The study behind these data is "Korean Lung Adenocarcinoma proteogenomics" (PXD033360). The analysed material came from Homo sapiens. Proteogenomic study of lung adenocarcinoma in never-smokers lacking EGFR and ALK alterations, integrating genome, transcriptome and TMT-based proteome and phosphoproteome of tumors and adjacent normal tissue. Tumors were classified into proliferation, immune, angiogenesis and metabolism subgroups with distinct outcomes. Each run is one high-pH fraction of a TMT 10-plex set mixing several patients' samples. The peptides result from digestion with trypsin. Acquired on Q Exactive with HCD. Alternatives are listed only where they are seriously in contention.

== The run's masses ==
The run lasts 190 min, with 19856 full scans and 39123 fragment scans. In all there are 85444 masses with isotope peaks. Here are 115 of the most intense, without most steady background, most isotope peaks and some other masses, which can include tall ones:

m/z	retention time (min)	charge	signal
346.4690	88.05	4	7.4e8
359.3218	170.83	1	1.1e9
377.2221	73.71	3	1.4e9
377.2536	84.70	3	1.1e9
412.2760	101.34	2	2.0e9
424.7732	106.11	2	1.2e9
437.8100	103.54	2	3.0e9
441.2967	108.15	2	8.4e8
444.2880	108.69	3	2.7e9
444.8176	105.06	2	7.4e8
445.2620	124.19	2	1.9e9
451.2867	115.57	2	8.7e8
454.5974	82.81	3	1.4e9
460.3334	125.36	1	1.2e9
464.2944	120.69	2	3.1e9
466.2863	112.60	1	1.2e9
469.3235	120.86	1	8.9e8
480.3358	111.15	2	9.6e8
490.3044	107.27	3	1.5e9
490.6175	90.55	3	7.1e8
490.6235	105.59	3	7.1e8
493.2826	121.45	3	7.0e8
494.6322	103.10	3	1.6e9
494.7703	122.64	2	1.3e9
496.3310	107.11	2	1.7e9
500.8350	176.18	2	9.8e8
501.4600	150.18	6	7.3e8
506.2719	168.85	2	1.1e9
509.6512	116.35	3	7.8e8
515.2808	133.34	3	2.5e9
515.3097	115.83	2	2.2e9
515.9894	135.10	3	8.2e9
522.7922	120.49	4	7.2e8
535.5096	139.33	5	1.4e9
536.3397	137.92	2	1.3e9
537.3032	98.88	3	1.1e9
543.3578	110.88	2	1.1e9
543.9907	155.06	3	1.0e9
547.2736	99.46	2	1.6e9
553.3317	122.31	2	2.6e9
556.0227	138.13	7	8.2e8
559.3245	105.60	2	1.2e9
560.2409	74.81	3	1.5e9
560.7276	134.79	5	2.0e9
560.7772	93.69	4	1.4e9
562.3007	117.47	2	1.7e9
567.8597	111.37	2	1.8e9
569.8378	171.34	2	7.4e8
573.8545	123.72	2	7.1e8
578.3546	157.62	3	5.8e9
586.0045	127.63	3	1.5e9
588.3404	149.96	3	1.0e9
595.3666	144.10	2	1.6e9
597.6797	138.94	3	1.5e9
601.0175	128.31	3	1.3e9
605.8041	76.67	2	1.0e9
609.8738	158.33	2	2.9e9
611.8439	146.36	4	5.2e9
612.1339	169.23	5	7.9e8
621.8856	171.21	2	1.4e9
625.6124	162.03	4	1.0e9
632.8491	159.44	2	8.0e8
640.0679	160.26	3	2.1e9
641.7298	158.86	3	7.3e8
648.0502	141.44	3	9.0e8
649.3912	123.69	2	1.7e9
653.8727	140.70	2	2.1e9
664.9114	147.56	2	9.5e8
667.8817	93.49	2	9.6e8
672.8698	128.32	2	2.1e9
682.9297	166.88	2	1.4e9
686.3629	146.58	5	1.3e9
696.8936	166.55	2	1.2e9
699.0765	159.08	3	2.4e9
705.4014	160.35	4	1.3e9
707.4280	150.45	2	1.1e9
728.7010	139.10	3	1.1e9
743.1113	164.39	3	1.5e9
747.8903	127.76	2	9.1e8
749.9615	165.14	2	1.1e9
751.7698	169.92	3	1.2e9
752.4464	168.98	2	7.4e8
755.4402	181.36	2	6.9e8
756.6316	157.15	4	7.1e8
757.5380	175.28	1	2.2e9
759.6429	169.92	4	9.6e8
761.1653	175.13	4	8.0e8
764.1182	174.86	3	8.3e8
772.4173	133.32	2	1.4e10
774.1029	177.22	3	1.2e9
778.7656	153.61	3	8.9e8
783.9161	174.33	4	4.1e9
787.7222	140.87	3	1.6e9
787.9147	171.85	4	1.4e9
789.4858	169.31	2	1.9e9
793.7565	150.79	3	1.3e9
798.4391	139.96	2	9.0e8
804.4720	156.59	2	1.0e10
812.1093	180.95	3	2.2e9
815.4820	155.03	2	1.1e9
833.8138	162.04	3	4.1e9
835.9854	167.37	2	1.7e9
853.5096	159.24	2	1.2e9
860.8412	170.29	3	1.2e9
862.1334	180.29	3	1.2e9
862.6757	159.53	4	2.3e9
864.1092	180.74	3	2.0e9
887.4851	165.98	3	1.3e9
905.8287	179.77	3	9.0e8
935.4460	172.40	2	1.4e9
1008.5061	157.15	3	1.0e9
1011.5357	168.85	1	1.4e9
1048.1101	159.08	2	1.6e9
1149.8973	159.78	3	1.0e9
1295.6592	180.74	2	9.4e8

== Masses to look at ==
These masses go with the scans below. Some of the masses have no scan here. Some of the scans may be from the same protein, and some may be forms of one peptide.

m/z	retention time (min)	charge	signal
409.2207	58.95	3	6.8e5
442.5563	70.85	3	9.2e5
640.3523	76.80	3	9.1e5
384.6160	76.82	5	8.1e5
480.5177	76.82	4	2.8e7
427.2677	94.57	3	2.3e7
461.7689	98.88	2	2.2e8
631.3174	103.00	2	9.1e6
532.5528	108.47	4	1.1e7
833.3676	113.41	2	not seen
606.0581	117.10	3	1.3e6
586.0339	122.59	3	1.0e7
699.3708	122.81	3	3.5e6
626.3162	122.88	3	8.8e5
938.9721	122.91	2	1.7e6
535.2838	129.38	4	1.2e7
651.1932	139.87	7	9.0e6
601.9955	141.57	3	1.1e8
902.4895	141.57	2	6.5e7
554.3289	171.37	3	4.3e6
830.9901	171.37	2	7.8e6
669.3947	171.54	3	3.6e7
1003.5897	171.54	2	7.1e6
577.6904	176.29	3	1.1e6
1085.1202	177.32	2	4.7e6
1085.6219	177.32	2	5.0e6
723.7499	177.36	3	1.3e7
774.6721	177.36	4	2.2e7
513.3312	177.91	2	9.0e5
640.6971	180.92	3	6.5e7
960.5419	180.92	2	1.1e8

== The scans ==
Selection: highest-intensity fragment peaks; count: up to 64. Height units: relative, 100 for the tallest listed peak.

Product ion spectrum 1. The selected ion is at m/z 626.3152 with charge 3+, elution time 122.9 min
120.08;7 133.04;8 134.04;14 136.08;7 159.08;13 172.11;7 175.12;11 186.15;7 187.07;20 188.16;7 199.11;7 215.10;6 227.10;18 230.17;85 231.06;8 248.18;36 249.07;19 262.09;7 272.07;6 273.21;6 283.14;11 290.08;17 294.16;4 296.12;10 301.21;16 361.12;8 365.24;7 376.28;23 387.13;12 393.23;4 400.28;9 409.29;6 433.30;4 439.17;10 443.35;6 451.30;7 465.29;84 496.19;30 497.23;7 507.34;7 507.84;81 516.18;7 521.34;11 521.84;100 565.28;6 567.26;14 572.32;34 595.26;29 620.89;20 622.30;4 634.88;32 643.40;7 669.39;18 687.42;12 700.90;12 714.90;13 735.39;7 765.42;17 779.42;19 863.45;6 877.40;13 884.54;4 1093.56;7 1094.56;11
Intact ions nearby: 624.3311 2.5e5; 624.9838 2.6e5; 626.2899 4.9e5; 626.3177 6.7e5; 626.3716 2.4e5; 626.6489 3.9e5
Sequence: (+229.16)-AVGDK(+229.16)LPEC(+57.02)EADD [99%]
Protein: Haptoglobin (HP, P00738)
Fragment assignments: y1 134.04 | y2 249.07 | b1 301.21 | b2 400.28 | b4 572.32 | b5²⁺ 465.29 | b6²⁺ 521.84 | b8²⁺ 634.88 | b9²⁺ 714.90 | b10²⁺ 779.42 | y2-H2O 231.06 | b12-H2O²⁺ 863.45 | a1 273.21 | int C(+57.02)EA 361.12 | int PEC(+57.02) 387.13 | int PEC(+57.02)E 516.18 | int GDK(+229.16)L 643.40 | immonium C(cam) 133.04 | intact tag 230.17

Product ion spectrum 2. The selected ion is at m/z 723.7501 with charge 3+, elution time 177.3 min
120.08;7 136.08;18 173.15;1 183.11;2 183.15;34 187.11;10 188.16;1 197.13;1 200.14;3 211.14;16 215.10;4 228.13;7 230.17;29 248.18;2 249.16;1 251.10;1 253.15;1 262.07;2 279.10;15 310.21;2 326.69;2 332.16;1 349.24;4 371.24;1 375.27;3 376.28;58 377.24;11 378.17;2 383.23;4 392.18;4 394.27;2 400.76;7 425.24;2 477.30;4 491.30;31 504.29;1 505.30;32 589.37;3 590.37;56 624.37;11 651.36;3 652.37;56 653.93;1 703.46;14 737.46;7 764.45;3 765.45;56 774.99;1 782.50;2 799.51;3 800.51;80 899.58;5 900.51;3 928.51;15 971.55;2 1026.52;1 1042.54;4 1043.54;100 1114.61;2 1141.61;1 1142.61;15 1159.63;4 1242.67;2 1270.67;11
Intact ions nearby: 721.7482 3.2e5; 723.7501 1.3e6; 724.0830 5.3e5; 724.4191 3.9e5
Sequence: (+229.16)-FQFLYDVQVPIVDK(+229.16) [99%]
Protein: Monofunctional C1-tetrahydrofolate synthase, mitochondrial (MTHFD1L, Q6UB35)
Fragment assignments: y1 376.28 | y2 491.30 | y3 590.37 | y4 703.46 | y5 800.51 | y5²⁺ 400.76 | y6 899.58 | b1 377.24 | b2 505.30 | b3 652.37 | b4 765.45 | b5 928.51 | b6 1043.54 | b7 1142.61 | b8 1270.67 | y5-H2O 782.50 | b6-NH3 1026.52 | a1 349.24 | a2 477.30 | a3 624.37 | a4 737.46 | a7 1114.61 | a8 1242.67 | int PI-CO 183.15 | int DV-CO 187.11 | int VP 197.13 | int VQ-CO 200.14 | int PI 211.14 | int DV 215.10 | int VQ 228.13 | int YD-CO 251.10 | int YD 279.10 | int VPI 310.21 | int YDV 378.17 | int LYD 392.18 | int PIVD 425.24 | immonium F 120.08 | immonium Y 136.08 | intact tag 230.17

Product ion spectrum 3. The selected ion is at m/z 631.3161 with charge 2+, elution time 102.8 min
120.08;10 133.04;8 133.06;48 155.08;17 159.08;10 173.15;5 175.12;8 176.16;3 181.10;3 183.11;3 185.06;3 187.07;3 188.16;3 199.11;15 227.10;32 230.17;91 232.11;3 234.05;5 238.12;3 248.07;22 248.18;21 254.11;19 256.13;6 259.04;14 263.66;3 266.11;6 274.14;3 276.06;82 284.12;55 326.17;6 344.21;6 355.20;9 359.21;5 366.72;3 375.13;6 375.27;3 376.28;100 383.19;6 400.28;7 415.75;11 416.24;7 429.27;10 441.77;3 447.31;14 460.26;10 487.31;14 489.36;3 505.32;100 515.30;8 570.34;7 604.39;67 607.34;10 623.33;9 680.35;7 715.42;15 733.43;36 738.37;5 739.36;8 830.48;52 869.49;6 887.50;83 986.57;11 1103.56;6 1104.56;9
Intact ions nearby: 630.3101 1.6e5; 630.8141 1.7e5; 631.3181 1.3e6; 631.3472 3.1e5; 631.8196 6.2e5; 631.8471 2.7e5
Sequence: DC(+57.02)VGPEVEK(+229.16) [99%]
Protein: Phosphoglycerate kinase 1 (PGK1, P00558)
Fragment assignments: y1 376.28 | y2 505.32 | y3 604.39 | y4 733.43 | y5 830.48 | y5²⁺ 415.75 | y6 887.50 | y7 986.57 | b2 276.06 | b3 375.13 | y2-H2O 487.31 | y4-H2O 715.42 | y6-H2O 869.49 | a2 248.07 | int GP 155.08 | int PE-CO 199.11 | int PE 227.10 | int GPE-H2O 266.11 | int GPE 284.12 | int PEV 326.17 | int VGPE 383.19 | immonium C(cam) 133.04 | intact tag 230.17

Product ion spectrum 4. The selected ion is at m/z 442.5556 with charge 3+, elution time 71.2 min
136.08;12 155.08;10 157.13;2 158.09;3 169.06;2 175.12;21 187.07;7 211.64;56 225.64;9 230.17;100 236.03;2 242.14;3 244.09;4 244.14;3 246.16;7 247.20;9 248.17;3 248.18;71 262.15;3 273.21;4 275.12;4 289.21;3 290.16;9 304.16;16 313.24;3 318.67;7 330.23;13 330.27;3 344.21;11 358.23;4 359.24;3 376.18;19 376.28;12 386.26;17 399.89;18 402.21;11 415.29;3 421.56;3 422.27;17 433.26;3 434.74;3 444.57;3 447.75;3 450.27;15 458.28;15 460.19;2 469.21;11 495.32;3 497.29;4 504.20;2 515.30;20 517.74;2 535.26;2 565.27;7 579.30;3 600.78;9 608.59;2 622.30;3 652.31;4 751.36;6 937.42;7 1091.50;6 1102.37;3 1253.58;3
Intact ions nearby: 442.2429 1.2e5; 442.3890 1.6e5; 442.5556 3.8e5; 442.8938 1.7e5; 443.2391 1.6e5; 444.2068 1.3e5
Sequence: (+229.16)-QM(+15.99)M(+15.99)VRDER [90%]
Protein: Calumenin (CALU, O43852)
Fragment assignments: y1 175.12 | y2 304.16 | b1 358.23 | b3 652.31 | y1-NH3 158.09 | a1 330.23 | intact tag 230.17

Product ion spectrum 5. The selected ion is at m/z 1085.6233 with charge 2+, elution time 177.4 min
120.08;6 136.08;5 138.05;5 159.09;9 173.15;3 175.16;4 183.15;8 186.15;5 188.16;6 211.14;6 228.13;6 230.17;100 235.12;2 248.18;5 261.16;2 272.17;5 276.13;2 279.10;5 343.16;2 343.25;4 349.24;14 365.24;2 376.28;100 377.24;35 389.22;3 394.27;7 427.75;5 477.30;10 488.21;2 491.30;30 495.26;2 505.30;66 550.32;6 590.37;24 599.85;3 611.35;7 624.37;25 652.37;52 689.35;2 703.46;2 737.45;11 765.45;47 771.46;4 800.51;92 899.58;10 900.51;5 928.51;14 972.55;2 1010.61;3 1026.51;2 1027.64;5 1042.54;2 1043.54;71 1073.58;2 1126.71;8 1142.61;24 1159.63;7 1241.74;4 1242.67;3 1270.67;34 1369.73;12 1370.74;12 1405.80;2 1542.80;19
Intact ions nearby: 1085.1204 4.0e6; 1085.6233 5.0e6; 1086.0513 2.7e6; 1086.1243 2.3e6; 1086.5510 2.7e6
Sequence: (+229.16)-FQFLYDVQVPIVDK(+229.16) via the M+1 peak [99%]
Protein: Monofunctional C1-tetrahydrofolate synthase, mitochondrial (MTHFD1L, Q6UB35)
Fragment assignments: y1 376.28 | y2 491.30 | y3 590.37 | y4 703.46 | y5 800.51 | y6 899.58 | y7 1027.64 | y8 1126.71 | y9 1241.74 | b1 377.24 | b2 505.30 | b3 652.37 | b4 765.45 | b5 928.51 | b6 1043.54 | b7 1142.61 | b8 1270.67 | b9 1369.73 | y7-NH3 1010.61 | b6-NH3 1026.51 | a1 349.24 | a2 477.30 | a3 624.37 | a4 737.45 | a5 900.51 | a8 1242.67 | int PI-CO 183.15 | int PI 211.14 | int VQ 228.13 | int FL 261.16 | int QF 276.13 | int YD 279.10 | int DVQ 343.16 | int QFL 389.22 | immonium F 120.08 | immonium Y 136.08 | intact tag 230.17 | b9+i 1370.74

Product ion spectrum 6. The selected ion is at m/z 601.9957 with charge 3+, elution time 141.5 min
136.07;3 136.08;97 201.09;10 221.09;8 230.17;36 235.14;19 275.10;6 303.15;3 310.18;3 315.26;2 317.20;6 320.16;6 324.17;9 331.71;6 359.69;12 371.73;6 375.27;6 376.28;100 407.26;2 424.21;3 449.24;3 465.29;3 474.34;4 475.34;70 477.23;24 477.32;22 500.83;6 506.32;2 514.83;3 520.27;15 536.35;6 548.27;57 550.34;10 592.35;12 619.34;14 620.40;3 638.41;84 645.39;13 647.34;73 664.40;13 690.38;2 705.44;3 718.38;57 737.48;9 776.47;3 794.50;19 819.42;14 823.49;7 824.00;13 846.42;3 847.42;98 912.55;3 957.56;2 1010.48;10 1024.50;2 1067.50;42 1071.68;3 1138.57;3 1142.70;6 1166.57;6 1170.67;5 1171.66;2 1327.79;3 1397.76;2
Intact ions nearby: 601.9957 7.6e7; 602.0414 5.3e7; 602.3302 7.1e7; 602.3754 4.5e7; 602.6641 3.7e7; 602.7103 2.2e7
Sequence: (+229.16)-SC(+57.02)AVAEYGVYVK(+229.16) [99%]
Protein: Haptoglobin (HP, P00738) (or a close relative)
Fragment assignments: y1 376.28 | y2 475.34 | y3 638.41 | y4 737.48 | y5 794.50 | y6 957.56 | b1 317.20 | b2 477.23 | b3 548.27 | b4 647.34 | b5 718.38 | b6 847.42 | b7 1010.48 | b8 1067.50 | b9 1166.57 | y3-H2O 620.40 | a2 449.24 | a3 520.27 | a4 619.34 | a5 690.38 | a6 819.42 | a9 1138.57 | int AE 201.09 | int YG 221.09 | int YGV 320.16 | immonium Y 136.08 | intact tag 230.17

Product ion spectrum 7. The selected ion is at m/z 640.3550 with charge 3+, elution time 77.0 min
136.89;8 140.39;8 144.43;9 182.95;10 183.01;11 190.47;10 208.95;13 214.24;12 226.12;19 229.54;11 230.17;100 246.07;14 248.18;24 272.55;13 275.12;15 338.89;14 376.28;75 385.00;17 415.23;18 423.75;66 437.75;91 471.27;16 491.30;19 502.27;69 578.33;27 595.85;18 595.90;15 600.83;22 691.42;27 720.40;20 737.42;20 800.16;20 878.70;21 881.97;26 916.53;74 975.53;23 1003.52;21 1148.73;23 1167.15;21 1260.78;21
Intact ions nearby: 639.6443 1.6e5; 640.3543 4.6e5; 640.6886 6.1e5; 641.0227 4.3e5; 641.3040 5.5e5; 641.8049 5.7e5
Sequence: (+229.16)-DRVHHEPQLSDK(+229.16) [99%]
Protein: Calumenin (CALU, O43852)
Fragment assignments: y1 376.28 | y2 491.30 | y3 578.33 | y4 691.42 | y6 916.53 | b4 737.42 | b5²⁺ 437.75 | b6 1003.52 | b6²⁺ 502.27 | b4-NH3 720.40 | a6 975.53 | int PQ 226.12 | int HH 275.12 | intact tag 230.17

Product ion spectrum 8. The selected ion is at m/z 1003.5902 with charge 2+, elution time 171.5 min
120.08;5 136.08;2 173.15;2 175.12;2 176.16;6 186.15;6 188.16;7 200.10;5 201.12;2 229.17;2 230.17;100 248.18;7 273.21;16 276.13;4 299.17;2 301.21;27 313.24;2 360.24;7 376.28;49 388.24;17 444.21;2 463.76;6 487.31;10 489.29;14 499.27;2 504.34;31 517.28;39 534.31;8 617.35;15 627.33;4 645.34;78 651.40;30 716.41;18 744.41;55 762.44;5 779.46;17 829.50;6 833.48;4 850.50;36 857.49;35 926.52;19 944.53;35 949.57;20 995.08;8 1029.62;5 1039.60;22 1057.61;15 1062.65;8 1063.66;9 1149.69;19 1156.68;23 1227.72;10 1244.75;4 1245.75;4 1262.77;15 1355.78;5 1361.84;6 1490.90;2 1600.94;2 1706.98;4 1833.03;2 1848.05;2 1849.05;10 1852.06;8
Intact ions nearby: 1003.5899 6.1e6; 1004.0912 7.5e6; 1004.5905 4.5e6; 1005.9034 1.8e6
Sequence: (+229.16)-ASEQVLSLVAQFQK(+229.16) [99%]
Protein: Malonyl-CoA decarboxylase, mitochondrial (MLYCD, O95822)
Fragment assignments: y1 376.28 | y2 504.34 | y3 651.40 | y4 779.46 | y5 850.50 | y6 949.57 | y7 1062.65 | y8 1149.69 | y9 1262.77 | y10 1361.84 | b1 301.21 | b2 388.24 | b3 517.28 | b4 645.34 | b5 744.41 | b6 857.49 | b7 944.53 | b8 1057.61 | b9 1156.68 | b10 1227.72 | b11 1355.78 | y2-NH3 487.31 | y4-NH3 762.44 | y5-NH3 833.48 | y9-H2O 1244.75 | y12-H2O 1600.94 | b3-H2O 499.27 | b4-H2O 627.33 | b7-H2O 926.52 | b8-H2O 1039.60 | a1 273.21 | a2 360.24 | a3 489.29 | a4 617.35 | a5 716.41 | a6 829.50 | a8 1029.62 | prec-NH3²⁺ 995.08 | int AQ 200.10 | int LS 201.12 | int QF 276.13 | int VAQ 299.17 | int SEQV 444.21 | immonium F 120.08 | intact tag 230.17 | y7+i 1063.66 | y9-H2O+i 1245.75

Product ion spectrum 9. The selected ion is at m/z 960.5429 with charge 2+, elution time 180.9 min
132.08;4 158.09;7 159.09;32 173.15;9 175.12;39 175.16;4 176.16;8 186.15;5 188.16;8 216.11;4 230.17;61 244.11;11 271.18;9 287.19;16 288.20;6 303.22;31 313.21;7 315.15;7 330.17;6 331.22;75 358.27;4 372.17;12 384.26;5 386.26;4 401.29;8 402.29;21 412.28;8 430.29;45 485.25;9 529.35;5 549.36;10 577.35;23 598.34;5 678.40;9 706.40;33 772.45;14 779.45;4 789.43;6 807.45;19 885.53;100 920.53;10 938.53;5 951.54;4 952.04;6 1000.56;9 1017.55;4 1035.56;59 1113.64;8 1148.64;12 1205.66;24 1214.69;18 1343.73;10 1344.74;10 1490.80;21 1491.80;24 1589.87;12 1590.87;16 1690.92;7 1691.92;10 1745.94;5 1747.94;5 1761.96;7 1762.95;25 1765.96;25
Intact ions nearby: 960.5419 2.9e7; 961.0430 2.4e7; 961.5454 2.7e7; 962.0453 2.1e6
Sequence: (+229.16)-TVFETLDIGWQLLR [99%]
Protein: V-type proton ATPase subunit B, brain isoform (ATP6V1B2, P21281)
Fragment assignments: y1 175.12 | y2 288.20 | y3 401.29 | y4 529.35 | y6 772.45 | y7 885.53 | y8 1000.56 | y9 1113.64 | y10 1214.69 | y11 1343.73 | y12 1490.80 | y13 1589.87 | b1 331.22 | b2 430.29 | b3 577.35 | b4 706.40 | b5 807.45 | b6 920.53 | b7 1035.56 | b8 1148.64 | b9 1205.66 | y1-NH3 158.09 | y2-NH3 271.18 | y3-NH3 384.26 | b2-H2O 412.28 | b5-H2O 789.43 | b7-H2O 1017.55 | a1 303.22 | a2 402.29 | a3 549.36 | a4 678.40 | a5 779.45 | prec-H2O²⁺ 951.54 | int GW-CO 216.11 | int GW 244.11 | int WQ 315.15 | int TLD 330.17 | int GWQ 372.17 | int IGWQ 485.25 | immonium W 159.09 | intact tag 230.17 | prec-H2O²⁺+i 952.04 | y11+i 1344.74 | y12+i 1491.80 | y13+i 1590.87

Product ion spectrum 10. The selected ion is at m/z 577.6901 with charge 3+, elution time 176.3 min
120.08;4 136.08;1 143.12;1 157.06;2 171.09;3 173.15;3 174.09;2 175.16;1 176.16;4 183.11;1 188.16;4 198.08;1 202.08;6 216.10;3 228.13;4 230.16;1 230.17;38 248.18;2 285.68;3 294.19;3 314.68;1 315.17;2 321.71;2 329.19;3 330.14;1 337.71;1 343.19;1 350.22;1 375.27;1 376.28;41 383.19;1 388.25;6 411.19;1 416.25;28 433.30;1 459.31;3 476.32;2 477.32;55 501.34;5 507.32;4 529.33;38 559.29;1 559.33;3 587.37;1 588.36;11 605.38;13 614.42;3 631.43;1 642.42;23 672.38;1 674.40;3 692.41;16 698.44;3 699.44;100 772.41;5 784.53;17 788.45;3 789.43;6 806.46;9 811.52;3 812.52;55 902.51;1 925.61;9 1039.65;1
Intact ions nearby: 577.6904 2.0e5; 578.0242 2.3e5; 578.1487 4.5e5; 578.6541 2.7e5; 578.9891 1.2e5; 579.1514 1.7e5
Sequence: (+229.16)-WLLGLLNSQTK(+229.16) [99%]
Protein: Malonyl-CoA decarboxylase, mitochondrial (MLYCD, O95822)
Fragment assignments: y1 376.28 | y2 477.32 | y3 605.38 | y4 692.41 | y5 806.46 | b1 416.25 | b2 529.33 | b3 642.42 | b4 699.44 | b5 812.52 | b6 925.61 | b7 1039.65 | y2-H2O 459.31 | y2-H2O²⁺ 230.16 | y3-H2O 587.37 | y3-NH3 588.36 | y3-H2O²⁺ 294.19 | y4-H2O 674.40 | y4-H2O²⁺ 337.71 | y5-H2O 788.45 | y5-NH3 789.43 | y6-NH3 902.51 | a1 388.25 | a2 501.34 | a3 614.42 | a5 784.53 | int NS-CO 174.09 | int NS 202.08 | int SQ 216.10 | int LN 228.13 | int LNS 315.17 | int NSQ 330.14 | intact tag 230.17

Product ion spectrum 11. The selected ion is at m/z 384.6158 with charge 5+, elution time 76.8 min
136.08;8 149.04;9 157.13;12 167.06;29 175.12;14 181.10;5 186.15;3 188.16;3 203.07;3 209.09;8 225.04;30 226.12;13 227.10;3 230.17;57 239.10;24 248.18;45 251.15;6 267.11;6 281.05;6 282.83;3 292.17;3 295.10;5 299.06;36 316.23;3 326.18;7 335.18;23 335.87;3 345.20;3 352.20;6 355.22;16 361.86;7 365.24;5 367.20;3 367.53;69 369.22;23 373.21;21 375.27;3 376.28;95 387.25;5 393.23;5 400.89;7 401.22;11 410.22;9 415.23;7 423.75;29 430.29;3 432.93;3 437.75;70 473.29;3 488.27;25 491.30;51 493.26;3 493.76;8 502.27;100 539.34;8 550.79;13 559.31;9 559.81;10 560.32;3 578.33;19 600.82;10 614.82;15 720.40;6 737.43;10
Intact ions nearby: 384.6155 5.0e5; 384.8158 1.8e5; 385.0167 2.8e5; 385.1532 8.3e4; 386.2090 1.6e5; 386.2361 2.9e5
Same neutral mass as scan 7, in a different charge state and at about the same time. The peaks in common include that scan's b4, b5²⁺, b6²⁺, y1, y2 and y3.
Sequence: (+229.16)-DRVHHEPQLSDK(+229.16) [99%]
Protein: Calumenin (CALU, O43852)
Fragment assignments: y1 376.28 | y2 491.30 | y3 578.33 | b1 345.20 | b2²⁺ 251.15 | b4 737.43 | b4²⁺ 369.22 | b5²⁺ 437.75 | b5³⁺ 292.17 | b6²⁺ 502.27 | b6³⁺ 335.18 | b7²⁺ 550.79 | b7³⁺ 367.53 | b8²⁺ 614.82 | b8³⁺ 410.22 | y2-H2O 473.29 | y3-H2O 560.32 | b4-NH3 720.40 | b6-H2O²⁺ 493.26 | b6-NH3²⁺ 493.76 | int SD 203.07 | int EP-H2O 209.09 | int PQ 226.12 | int EP 227.10 | int HE 267.11 | int RVH 393.23 | intact tag 230.17

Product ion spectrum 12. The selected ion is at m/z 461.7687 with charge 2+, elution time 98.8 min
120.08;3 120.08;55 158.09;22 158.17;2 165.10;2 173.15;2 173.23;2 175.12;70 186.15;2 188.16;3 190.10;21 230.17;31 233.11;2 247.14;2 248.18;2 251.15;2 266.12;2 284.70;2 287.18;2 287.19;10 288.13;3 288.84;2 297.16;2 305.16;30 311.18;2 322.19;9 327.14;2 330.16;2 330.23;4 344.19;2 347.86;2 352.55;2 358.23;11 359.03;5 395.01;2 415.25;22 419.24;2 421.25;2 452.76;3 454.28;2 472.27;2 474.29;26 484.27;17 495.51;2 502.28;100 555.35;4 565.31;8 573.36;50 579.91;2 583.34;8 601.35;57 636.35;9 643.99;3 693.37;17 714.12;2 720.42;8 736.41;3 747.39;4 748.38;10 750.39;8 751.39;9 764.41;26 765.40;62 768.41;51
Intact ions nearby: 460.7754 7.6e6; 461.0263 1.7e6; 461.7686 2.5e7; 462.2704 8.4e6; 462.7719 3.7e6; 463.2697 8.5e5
Sequence: (+229.16)-GAGSVFR [99%]
Protein: Large ribosomal subunit protein uL2 (RPL8, P62917)
Fragment assignments: y1 175.12 | y2 322.19 | y3 421.25 | y5 565.31 | y6 636.35 | b1 287.19 | b2 358.23 | b3 415.25 | b4 502.28 | b5 601.35 | y1-NH3 158.09 | y2-NH3 305.16 | b4-H2O 484.27 | b5-H2O 583.34 | a2 330.23 | a4 474.29 | a5 573.36 | prec-H2O²⁺ 452.76 | int VF 247.14 | immonium F 120.08 | intact tag 230.17

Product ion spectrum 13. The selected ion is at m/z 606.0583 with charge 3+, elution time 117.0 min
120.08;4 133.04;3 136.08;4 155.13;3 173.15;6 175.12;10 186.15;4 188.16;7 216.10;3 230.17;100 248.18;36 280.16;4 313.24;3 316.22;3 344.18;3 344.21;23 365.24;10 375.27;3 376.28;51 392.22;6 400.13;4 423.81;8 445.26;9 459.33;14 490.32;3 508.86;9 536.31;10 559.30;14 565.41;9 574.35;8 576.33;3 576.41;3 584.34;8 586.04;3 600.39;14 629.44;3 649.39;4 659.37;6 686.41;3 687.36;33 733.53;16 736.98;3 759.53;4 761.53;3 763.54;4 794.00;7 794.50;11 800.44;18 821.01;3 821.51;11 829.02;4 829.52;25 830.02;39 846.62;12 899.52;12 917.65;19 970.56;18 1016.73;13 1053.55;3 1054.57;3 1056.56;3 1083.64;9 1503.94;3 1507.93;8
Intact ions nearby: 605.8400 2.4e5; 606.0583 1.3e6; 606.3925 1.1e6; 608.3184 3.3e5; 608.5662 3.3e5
Sequence: (+229.16)-NTNQIVAIK(+229.16)K(+229.16) [99%]
Protein: Cyclin-dependent kinase 7 (CDK7, P50613)
Fragment assignments: y1 376.28 | y2 733.53 | y3 846.62 | y3²⁺ 423.81 | y4 917.65 | y4²⁺ 459.33 | y5 1016.73 | y5²⁺ 508.86 | y6²⁺ 565.41 | y7²⁺ 629.44 | y9²⁺ 736.98 | b1 344.21 | b2 445.26 | b3 559.30 | b4 687.36 | b5 800.44 | b6 899.52 | b7 970.56 | b8 1083.64 | a1 316.22 | a4 659.37 | prec-NH3³⁺ 600.39 | int TN 216.10 | intact tag 230.17

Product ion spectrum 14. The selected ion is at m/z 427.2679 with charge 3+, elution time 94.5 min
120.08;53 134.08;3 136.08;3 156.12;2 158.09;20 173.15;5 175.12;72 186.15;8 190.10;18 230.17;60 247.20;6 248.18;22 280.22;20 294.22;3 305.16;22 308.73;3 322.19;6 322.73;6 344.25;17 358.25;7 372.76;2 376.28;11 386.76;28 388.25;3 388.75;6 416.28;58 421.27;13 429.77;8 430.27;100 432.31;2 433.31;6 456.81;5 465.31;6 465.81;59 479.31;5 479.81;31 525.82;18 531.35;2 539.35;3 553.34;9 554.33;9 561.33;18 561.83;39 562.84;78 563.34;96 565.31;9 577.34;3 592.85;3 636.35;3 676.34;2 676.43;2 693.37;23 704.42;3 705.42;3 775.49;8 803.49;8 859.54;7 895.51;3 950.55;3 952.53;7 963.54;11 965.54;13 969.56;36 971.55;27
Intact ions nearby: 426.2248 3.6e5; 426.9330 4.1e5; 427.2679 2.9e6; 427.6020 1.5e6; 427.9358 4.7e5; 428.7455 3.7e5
Relative to scan 12, this peptide measures about 357.26 Da heavier. Shared peaks include that scan's y1, y2, y5 and y6. Shifted by that mass: scan 12's b4 to 859.54 (b5 here).
Sequence: (+229.16)-K(+229.16)GAGSVFR [99%]
Protein: Large ribosomal subunit protein uL2 (RPL8, P62917)
Fragment assignments: y1 175.12 | y2 322.19 | y5 565.31 | y6 636.35 | y7 693.37 | b1²⁺ 294.22 | b2²⁺ 322.73 | b3²⁺ 358.25 | b4²⁺ 386.76 | b5 859.54 | b5²⁺ 430.27 | b6²⁺ 479.81 | b7²⁺ 553.34 | y1-NH3 158.09 | y2-NH3 305.16 | y7-NH3 676.34 | prec-H2O³⁺ 421.27 | immonium F 120.08 | intact tag 230.17

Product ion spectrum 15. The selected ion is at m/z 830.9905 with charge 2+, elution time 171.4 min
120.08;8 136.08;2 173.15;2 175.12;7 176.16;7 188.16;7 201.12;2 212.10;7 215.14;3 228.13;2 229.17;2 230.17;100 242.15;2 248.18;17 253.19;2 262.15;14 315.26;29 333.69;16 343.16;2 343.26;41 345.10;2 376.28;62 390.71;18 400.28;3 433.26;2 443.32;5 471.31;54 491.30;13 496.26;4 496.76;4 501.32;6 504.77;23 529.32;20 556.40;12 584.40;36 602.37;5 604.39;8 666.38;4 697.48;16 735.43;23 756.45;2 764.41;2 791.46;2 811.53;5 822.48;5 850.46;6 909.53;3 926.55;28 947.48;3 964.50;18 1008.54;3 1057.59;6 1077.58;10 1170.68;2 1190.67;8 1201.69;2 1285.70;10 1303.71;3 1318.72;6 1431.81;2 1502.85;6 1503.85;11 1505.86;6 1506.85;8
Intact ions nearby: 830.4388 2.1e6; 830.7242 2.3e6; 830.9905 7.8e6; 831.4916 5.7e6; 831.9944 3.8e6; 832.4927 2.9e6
Sequence: (+229.16)-IQLINN(+0.98)MLDK(+229.16) [99%]
Protein: Phosphoglycerate kinase 1 (PGK1, P00558)
Fragment assignments: y1 376.28 | y2 491.30 | y3 604.39 | y4 735.43 | y5 850.46 | y6 964.50 | y7 1077.58 | y8 1190.67 | y9 1318.72 | b1 343.26 | b2 471.31 | b3 584.40 | b4 697.48 | b5 811.53 | b6 926.55 | b7 1057.59 | b8 1170.68 | b9 1285.70 | y6-NH3 947.48 | b6-NH3 909.53 | a1 315.26 | a2 443.32 | a3 556.40 | prec-NH3²⁺ 822.48 | int IN 228.13 | int QL 242.15 | int INN(+0.98) 343.16 | intact tag 230.17

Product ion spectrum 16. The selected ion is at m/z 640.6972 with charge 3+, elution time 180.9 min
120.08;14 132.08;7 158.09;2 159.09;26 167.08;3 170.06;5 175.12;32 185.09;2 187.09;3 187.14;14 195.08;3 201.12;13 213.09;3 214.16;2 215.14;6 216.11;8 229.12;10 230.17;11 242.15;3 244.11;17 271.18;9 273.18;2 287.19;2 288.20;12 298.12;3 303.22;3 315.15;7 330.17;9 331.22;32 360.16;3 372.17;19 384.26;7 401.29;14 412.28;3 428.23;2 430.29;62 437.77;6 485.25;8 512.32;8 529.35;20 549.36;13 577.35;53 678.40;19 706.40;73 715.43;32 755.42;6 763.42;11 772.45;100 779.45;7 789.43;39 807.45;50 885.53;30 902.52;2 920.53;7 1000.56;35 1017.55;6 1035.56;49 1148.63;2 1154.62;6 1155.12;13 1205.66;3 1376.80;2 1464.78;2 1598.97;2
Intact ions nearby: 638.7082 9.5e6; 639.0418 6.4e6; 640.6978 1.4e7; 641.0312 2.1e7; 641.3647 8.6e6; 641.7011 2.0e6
Same neutral mass as scan 9, in a different charge state and at about the same time. The peaks in common include scan 9's b9, y1, y2, y3, y4, y6, y7 and y8.
Sequence: (+229.16)-TVFETLDIGWQLLR [99%]
Protein: V-type proton ATPase subunit B, brain isoform (ATP6V1B2, P21281)
Fragment assignments: y1 175.12 | y2 288.20 | y3 401.29 | y4 529.35 | y5 715.43 | y6 772.45 | y7 885.53 | y8 1000.56 | b1 331.22 | b2 430.29 | b3 577.35 | b4 706.40 | b5 807.45 | b6 920.53 | b7 1035.56 | b8 1148.63 | b9 1205.66 | y1-NH3 158.09 | y2-NH3 271.18 | y3-NH3 384.26 | y4-NH3 512.32 | y6-NH3 755.42 | b2-H2O 412.28 | b5-H2O 789.43 | b6-H2O 902.52 | b7-H2O 1017.55 | a1 303.22 | a3 549.36 | a4 678.40 | a5 779.45 | int TL-CO 187.14 | int LD-CO 201.12 | int QL-CO 214.16 | int TL 215.14 | int GW-CO 216.11 | int LD 229.12 | int QL 242.15 | int GW 244.11 | int WQ 315.15 | int TLD 330.17 | int GWQ 372.17 | int WQL 428.23 | int IGWQ 485.25 | immonium F 120.08 | immonium W 159.09 | intact tag 230.17

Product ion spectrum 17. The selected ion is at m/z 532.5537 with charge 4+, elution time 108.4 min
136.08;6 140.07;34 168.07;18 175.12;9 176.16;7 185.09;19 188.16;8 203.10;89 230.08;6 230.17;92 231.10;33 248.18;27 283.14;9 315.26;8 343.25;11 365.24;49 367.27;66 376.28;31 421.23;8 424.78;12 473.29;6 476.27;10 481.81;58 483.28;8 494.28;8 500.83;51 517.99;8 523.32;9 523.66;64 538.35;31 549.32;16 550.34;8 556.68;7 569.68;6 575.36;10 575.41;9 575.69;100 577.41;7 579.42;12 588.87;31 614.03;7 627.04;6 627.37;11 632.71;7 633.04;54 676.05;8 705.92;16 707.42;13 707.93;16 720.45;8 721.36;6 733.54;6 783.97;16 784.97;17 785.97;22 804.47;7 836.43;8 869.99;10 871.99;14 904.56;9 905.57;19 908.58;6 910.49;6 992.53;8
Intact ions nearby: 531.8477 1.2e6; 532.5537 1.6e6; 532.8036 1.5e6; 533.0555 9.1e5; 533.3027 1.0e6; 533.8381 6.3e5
Sequence: (+229.16)-TEGDGVYTLNDK(+229.16)K(+229.16) [99%]
Protein: Haptoglobin (HP, P00738) (or a close relative)
Fragment assignments: y1 376.28 | y2 733.54 | y2²⁺ 367.27 | y3²⁺ 424.78 | y4²⁺ 481.81 | y5²⁺ 538.35 | y6²⁺ 588.87 | y4-NH3²⁺ 473.29 | immonium Y 136.08 | intact tag 230.17

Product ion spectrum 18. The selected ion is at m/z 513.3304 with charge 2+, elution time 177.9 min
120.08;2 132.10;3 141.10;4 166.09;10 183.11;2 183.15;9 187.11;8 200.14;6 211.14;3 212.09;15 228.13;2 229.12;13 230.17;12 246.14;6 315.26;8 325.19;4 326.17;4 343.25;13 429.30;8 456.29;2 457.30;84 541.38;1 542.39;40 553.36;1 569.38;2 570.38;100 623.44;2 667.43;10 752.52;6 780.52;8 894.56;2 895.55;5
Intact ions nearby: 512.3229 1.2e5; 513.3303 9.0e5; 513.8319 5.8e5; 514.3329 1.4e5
Sequence: (+229.16)-LNLPINI [99%]
Protein: Cytosol aminopeptidase (LAP3, P28838)
Fragment assignments: y1 132.10 | y2 246.14 | b1 343.25 | b2 457.30 | b3 570.38 | b4 667.43 | b5 780.52 | b6 894.56 | y2-H2O 228.13 | y2-NH3 229.12 | b3-NH3 553.36 | a1 315.26 | a2 429.30 | a3 542.39 | a5 752.52 | int LP-CO 183.15 | int LP 211.14 | int NLP 325.19 | intact tag 230.17

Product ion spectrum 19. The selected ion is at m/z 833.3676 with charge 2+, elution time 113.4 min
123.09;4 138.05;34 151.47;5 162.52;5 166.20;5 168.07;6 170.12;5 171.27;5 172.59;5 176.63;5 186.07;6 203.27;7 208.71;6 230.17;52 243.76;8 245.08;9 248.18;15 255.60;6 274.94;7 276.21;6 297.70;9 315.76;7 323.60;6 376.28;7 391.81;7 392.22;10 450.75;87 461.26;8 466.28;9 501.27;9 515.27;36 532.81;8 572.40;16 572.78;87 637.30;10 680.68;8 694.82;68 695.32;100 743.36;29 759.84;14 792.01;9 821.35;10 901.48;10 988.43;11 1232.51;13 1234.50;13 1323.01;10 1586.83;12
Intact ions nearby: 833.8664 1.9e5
Sequence: none found

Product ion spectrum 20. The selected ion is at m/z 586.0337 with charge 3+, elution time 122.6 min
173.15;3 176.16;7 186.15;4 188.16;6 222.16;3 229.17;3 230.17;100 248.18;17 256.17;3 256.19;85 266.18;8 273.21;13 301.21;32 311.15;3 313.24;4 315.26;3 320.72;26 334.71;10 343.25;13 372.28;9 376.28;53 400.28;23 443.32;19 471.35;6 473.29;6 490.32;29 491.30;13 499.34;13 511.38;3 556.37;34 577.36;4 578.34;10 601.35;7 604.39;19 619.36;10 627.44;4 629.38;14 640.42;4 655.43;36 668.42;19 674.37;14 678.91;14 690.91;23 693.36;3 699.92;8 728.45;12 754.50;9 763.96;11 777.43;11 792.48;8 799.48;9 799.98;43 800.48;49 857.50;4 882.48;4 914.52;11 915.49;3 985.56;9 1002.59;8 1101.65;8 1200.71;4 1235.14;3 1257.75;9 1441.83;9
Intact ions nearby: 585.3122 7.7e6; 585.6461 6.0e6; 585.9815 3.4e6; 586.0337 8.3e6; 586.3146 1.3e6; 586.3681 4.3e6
Sequence: (+229.16)-AVVGVVAGGGRIDK(+229.16) [99%]
Protein: Large ribosomal subunit protein uL2 (RPL8, P62917)
Fragment assignments: y1 376.28 | y2 491.30 | y3 604.39 | y8 1002.59 | y9 1101.65 | y11 1257.75 | y11²⁺ 629.38 | y12²⁺ 678.91 | y13²⁺ 728.45 | b1 301.21 | b2 400.28 | b3 499.34 | b4 556.37 | b5 655.43 | b6 754.50 | b13²⁺ 690.91 | y2-H2O 473.29 | y5-NH3 800.48 | y6-NH3 857.50 | y7-NH3 914.52 | y8-NH3 985.56 | a1 273.21 | a2 372.28 | a3 471.35 | a5 627.44 | int VVG 256.17 | intact tag 230.17

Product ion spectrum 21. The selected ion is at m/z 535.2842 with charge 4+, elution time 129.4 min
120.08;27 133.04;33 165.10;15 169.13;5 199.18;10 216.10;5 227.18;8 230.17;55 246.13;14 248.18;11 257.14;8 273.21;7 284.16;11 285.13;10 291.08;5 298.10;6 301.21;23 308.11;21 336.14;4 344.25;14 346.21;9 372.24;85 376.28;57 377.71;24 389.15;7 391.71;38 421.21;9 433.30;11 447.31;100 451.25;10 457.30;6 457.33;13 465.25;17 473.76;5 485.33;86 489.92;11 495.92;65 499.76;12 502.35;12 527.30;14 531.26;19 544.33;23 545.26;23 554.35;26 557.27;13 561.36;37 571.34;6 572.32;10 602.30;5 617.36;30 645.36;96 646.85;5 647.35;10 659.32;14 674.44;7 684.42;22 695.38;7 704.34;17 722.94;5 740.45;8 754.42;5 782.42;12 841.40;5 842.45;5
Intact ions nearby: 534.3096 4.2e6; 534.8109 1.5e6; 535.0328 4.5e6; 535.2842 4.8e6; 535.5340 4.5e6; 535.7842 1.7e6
Sequence: (+229.16)-AALC(+57.02)HFC(+57.02)IDM(+15.99)LNAK(+229.16) [90%]
Protein: Alpha-soluble NSF attachment protein (NAPA, P54920)
Fragment assignments: y1 376.28 | y2 447.31 | y3 561.36 | y4 674.44 | b1 301.21 | b2 372.24 | b3 485.33 | b4 645.36 | b5 782.42 | b5²⁺ 391.71 | b6²⁺ 465.25 | b7²⁺ 545.26 | b9²⁺ 659.32 | y3-NH3 544.33 | a1 273.21 | a2 344.25 | a3 457.33 | a4 617.36 | a5 754.42 | int HF-CO 257.14 | int HF 285.13 | int C(+57.02)H 298.10 | int FC(+57.02) 308.11 | int C(+57.02)ID 389.15 | immonium F 120.08 | immonium C(cam) 133.04 | intact tag 230.17

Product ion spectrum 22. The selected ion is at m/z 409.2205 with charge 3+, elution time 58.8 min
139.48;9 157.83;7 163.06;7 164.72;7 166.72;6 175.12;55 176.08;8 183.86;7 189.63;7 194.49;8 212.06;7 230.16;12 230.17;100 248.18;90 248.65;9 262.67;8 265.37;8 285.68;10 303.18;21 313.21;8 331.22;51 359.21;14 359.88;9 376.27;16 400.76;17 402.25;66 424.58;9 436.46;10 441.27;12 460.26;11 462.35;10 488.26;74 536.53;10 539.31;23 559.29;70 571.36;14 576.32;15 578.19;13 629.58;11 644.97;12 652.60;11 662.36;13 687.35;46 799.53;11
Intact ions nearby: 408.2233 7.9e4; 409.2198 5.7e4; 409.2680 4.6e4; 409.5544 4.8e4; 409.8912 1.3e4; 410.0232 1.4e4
Sequence: (+229.16)-EEAQHVQR [99%]
Protein: Complement component C1q receptor (CD93, Q9NPY3)
Fragment assignments: y1 175.12 | y2 303.18 | y3 402.25 | y4 539.31 | b1 359.21 | b2 488.26 | b3 559.29 | b4 687.35 | a1 331.22 | a2 460.26 | intact tag 230.17

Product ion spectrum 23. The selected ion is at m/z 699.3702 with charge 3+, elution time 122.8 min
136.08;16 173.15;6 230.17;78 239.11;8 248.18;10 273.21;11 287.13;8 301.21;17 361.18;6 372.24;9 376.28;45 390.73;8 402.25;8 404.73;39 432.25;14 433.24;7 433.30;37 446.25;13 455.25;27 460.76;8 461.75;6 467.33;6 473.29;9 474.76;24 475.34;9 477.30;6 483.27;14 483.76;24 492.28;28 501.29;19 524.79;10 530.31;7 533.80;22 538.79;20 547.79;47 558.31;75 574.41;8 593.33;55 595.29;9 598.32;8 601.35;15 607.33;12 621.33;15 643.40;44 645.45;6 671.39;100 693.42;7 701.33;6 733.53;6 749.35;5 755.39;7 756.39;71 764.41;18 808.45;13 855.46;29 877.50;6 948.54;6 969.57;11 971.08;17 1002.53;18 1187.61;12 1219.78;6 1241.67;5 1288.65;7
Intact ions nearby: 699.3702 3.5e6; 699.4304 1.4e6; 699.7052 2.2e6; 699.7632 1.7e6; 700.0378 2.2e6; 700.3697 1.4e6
Sequence: (+229.16)-AAEGIHTGQFVYC(+57.02)GK(+229.16) [99%]
Protein: Large ribosomal subunit protein uL2 (RPL8, P62917)
Fragment assignments: y1 376.28 | y2 433.30 | y3 593.33 | y4 756.39 | y5 855.46 | y6 1002.53 | y8 1187.61 | y9 1288.65 | b1 301.21 | b2 372.24 | b3 501.29 | b4 558.31 | b5 671.39 | b6 808.45 | b6²⁺ 404.73 | b7²⁺ 455.25 | b8²⁺ 483.76 | b9²⁺ 547.79 | b10²⁺ 621.33 | b3-H2O 483.27 | b7-H2O²⁺ 446.25 | b8-H2O²⁺ 474.76 | b9-H2O²⁺ 538.79 | a1 273.21 | a3 473.29 | a4 530.31 | a5 643.40 | int HT 239.11 | int TGQ 287.13 | immonium Y 136.08 | intact tag 230.17

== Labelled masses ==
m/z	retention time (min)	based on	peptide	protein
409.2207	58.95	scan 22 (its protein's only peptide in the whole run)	(+229.16)-EEAQHVQR	CD93 (rests on one peptide)
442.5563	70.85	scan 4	(+229.16)-QM(+15.99)M(+15.99)VRDER	CALU
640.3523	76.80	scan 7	(+229.16)-DRVHHEPQLSDK(+229.16)	CALU
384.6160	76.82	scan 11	(+229.16)-DRVHHEPQLSDK(+229.16)	CALU
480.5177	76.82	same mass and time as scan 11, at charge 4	(+229.16)-DRVHHEPQLSDK(+229.16)	CALU
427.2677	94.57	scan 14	(+229.16)-K(+229.16)GAGSVFR	RPL8
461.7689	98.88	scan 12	(+229.16)-GAGSVFR	RPL8
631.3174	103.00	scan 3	DC(+57.02)VGPEVEK(+229.16)	PGK1
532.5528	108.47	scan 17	(+229.16)-TEGDGVYTLNDK(+229.16)K(+229.16)	HP (or a close relative)
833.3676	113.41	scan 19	not assigned	-
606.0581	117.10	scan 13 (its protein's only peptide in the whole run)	(+229.16)-NTNQIVAIK(+229.16)K(+229.16)	CDK7 (rests on one peptide)
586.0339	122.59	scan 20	(+229.16)-AVVGVVAGGGRIDK(+229.16)	RPL8
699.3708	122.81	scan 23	(+229.16)-AAEGIHTGQFVYC(+57.02)GK(+229.16)	RPL8
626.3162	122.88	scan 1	(+229.16)-AVGDK(+229.16)LPEC(+57.02)EADD	HP
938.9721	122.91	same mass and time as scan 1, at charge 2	(+229.16)-AVGDK(+229.16)LPEC(+57.02)EADD	HP
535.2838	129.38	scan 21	(+229.16)-AALC(+57.02)HFC(+57.02)IDM(+15.99)LNAK(+229.16)	NAPA
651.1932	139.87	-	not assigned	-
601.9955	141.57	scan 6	(+229.16)-SC(+57.02)AVAEYGVYVK(+229.16)	HP (or a close relative)
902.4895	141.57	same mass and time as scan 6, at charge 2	(+229.16)-SC(+57.02)AVAEYGVYVK(+229.16)	HP (or a close relative)
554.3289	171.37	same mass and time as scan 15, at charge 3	(+229.16)-IQLINN(+0.98)MLDK(+229.16)	PGK1
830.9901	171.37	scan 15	(+229.16)-IQLINN(+0.98)MLDK(+229.16)	PGK1
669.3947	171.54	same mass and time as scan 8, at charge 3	(+229.16)-ASEQVLSLVAQFQK(+229.16)	MLYCD
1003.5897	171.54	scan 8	(+229.16)-ASEQVLSLVAQFQK(+229.16)	MLYCD
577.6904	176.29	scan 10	(+229.16)-WLLGLLNSQTK(+229.16)	MLYCD
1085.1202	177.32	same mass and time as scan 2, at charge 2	(+229.16)-FQFLYDVQVPIVDK(+229.16)	MTHFD1L
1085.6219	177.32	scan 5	(+229.16)-FQFLYDVQVPIVDK(+229.16) via the M+1 peak	MTHFD1L
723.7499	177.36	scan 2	(+229.16)-FQFLYDVQVPIVDK(+229.16)	MTHFD1L
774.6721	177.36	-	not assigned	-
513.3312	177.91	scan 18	(+229.16)-LNLPINI	LAP3
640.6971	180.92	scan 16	(+229.16)-TVFETLDIGWQLLR	ATP6V1B2
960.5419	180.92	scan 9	(+229.16)-TVFETLDIGWQLLR	ATP6V1B2

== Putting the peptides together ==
- Scans 1, 6 and 17: 3 peptides of Haptoglobin (HP, P00738). These scans cover residues 60-72, 78-90 and 380-391 of its 406 residues. 2 of the peptides could also come from a close relative.
- Scans 3 and 15: 2 peptides of Phosphoglycerate kinase 1 (PGK1, P00558). These scans cover residues 98-106 and 221-230 of its 417 residues.
- Scans 4, 7 and 11: 2 peptides of Calumenin (CALU, O43852). These scans cover residues 26-37 and 151-158 of its 315 residues.
- Scans 8 and 10: 2 peptides of Malonyl-CoA decarboxylase, mitochondrial (MLYCD, O95822). These scans cover residues 337-347 and 476-489 of its 493 residues.
- Scans 12, 14, 20 and 23: 4 peptides of Large ribosomal subunit protein uL2 (RPL8, P62917). These scans cover residues 10-17, 78-92 and 164-177 of its 257 residues.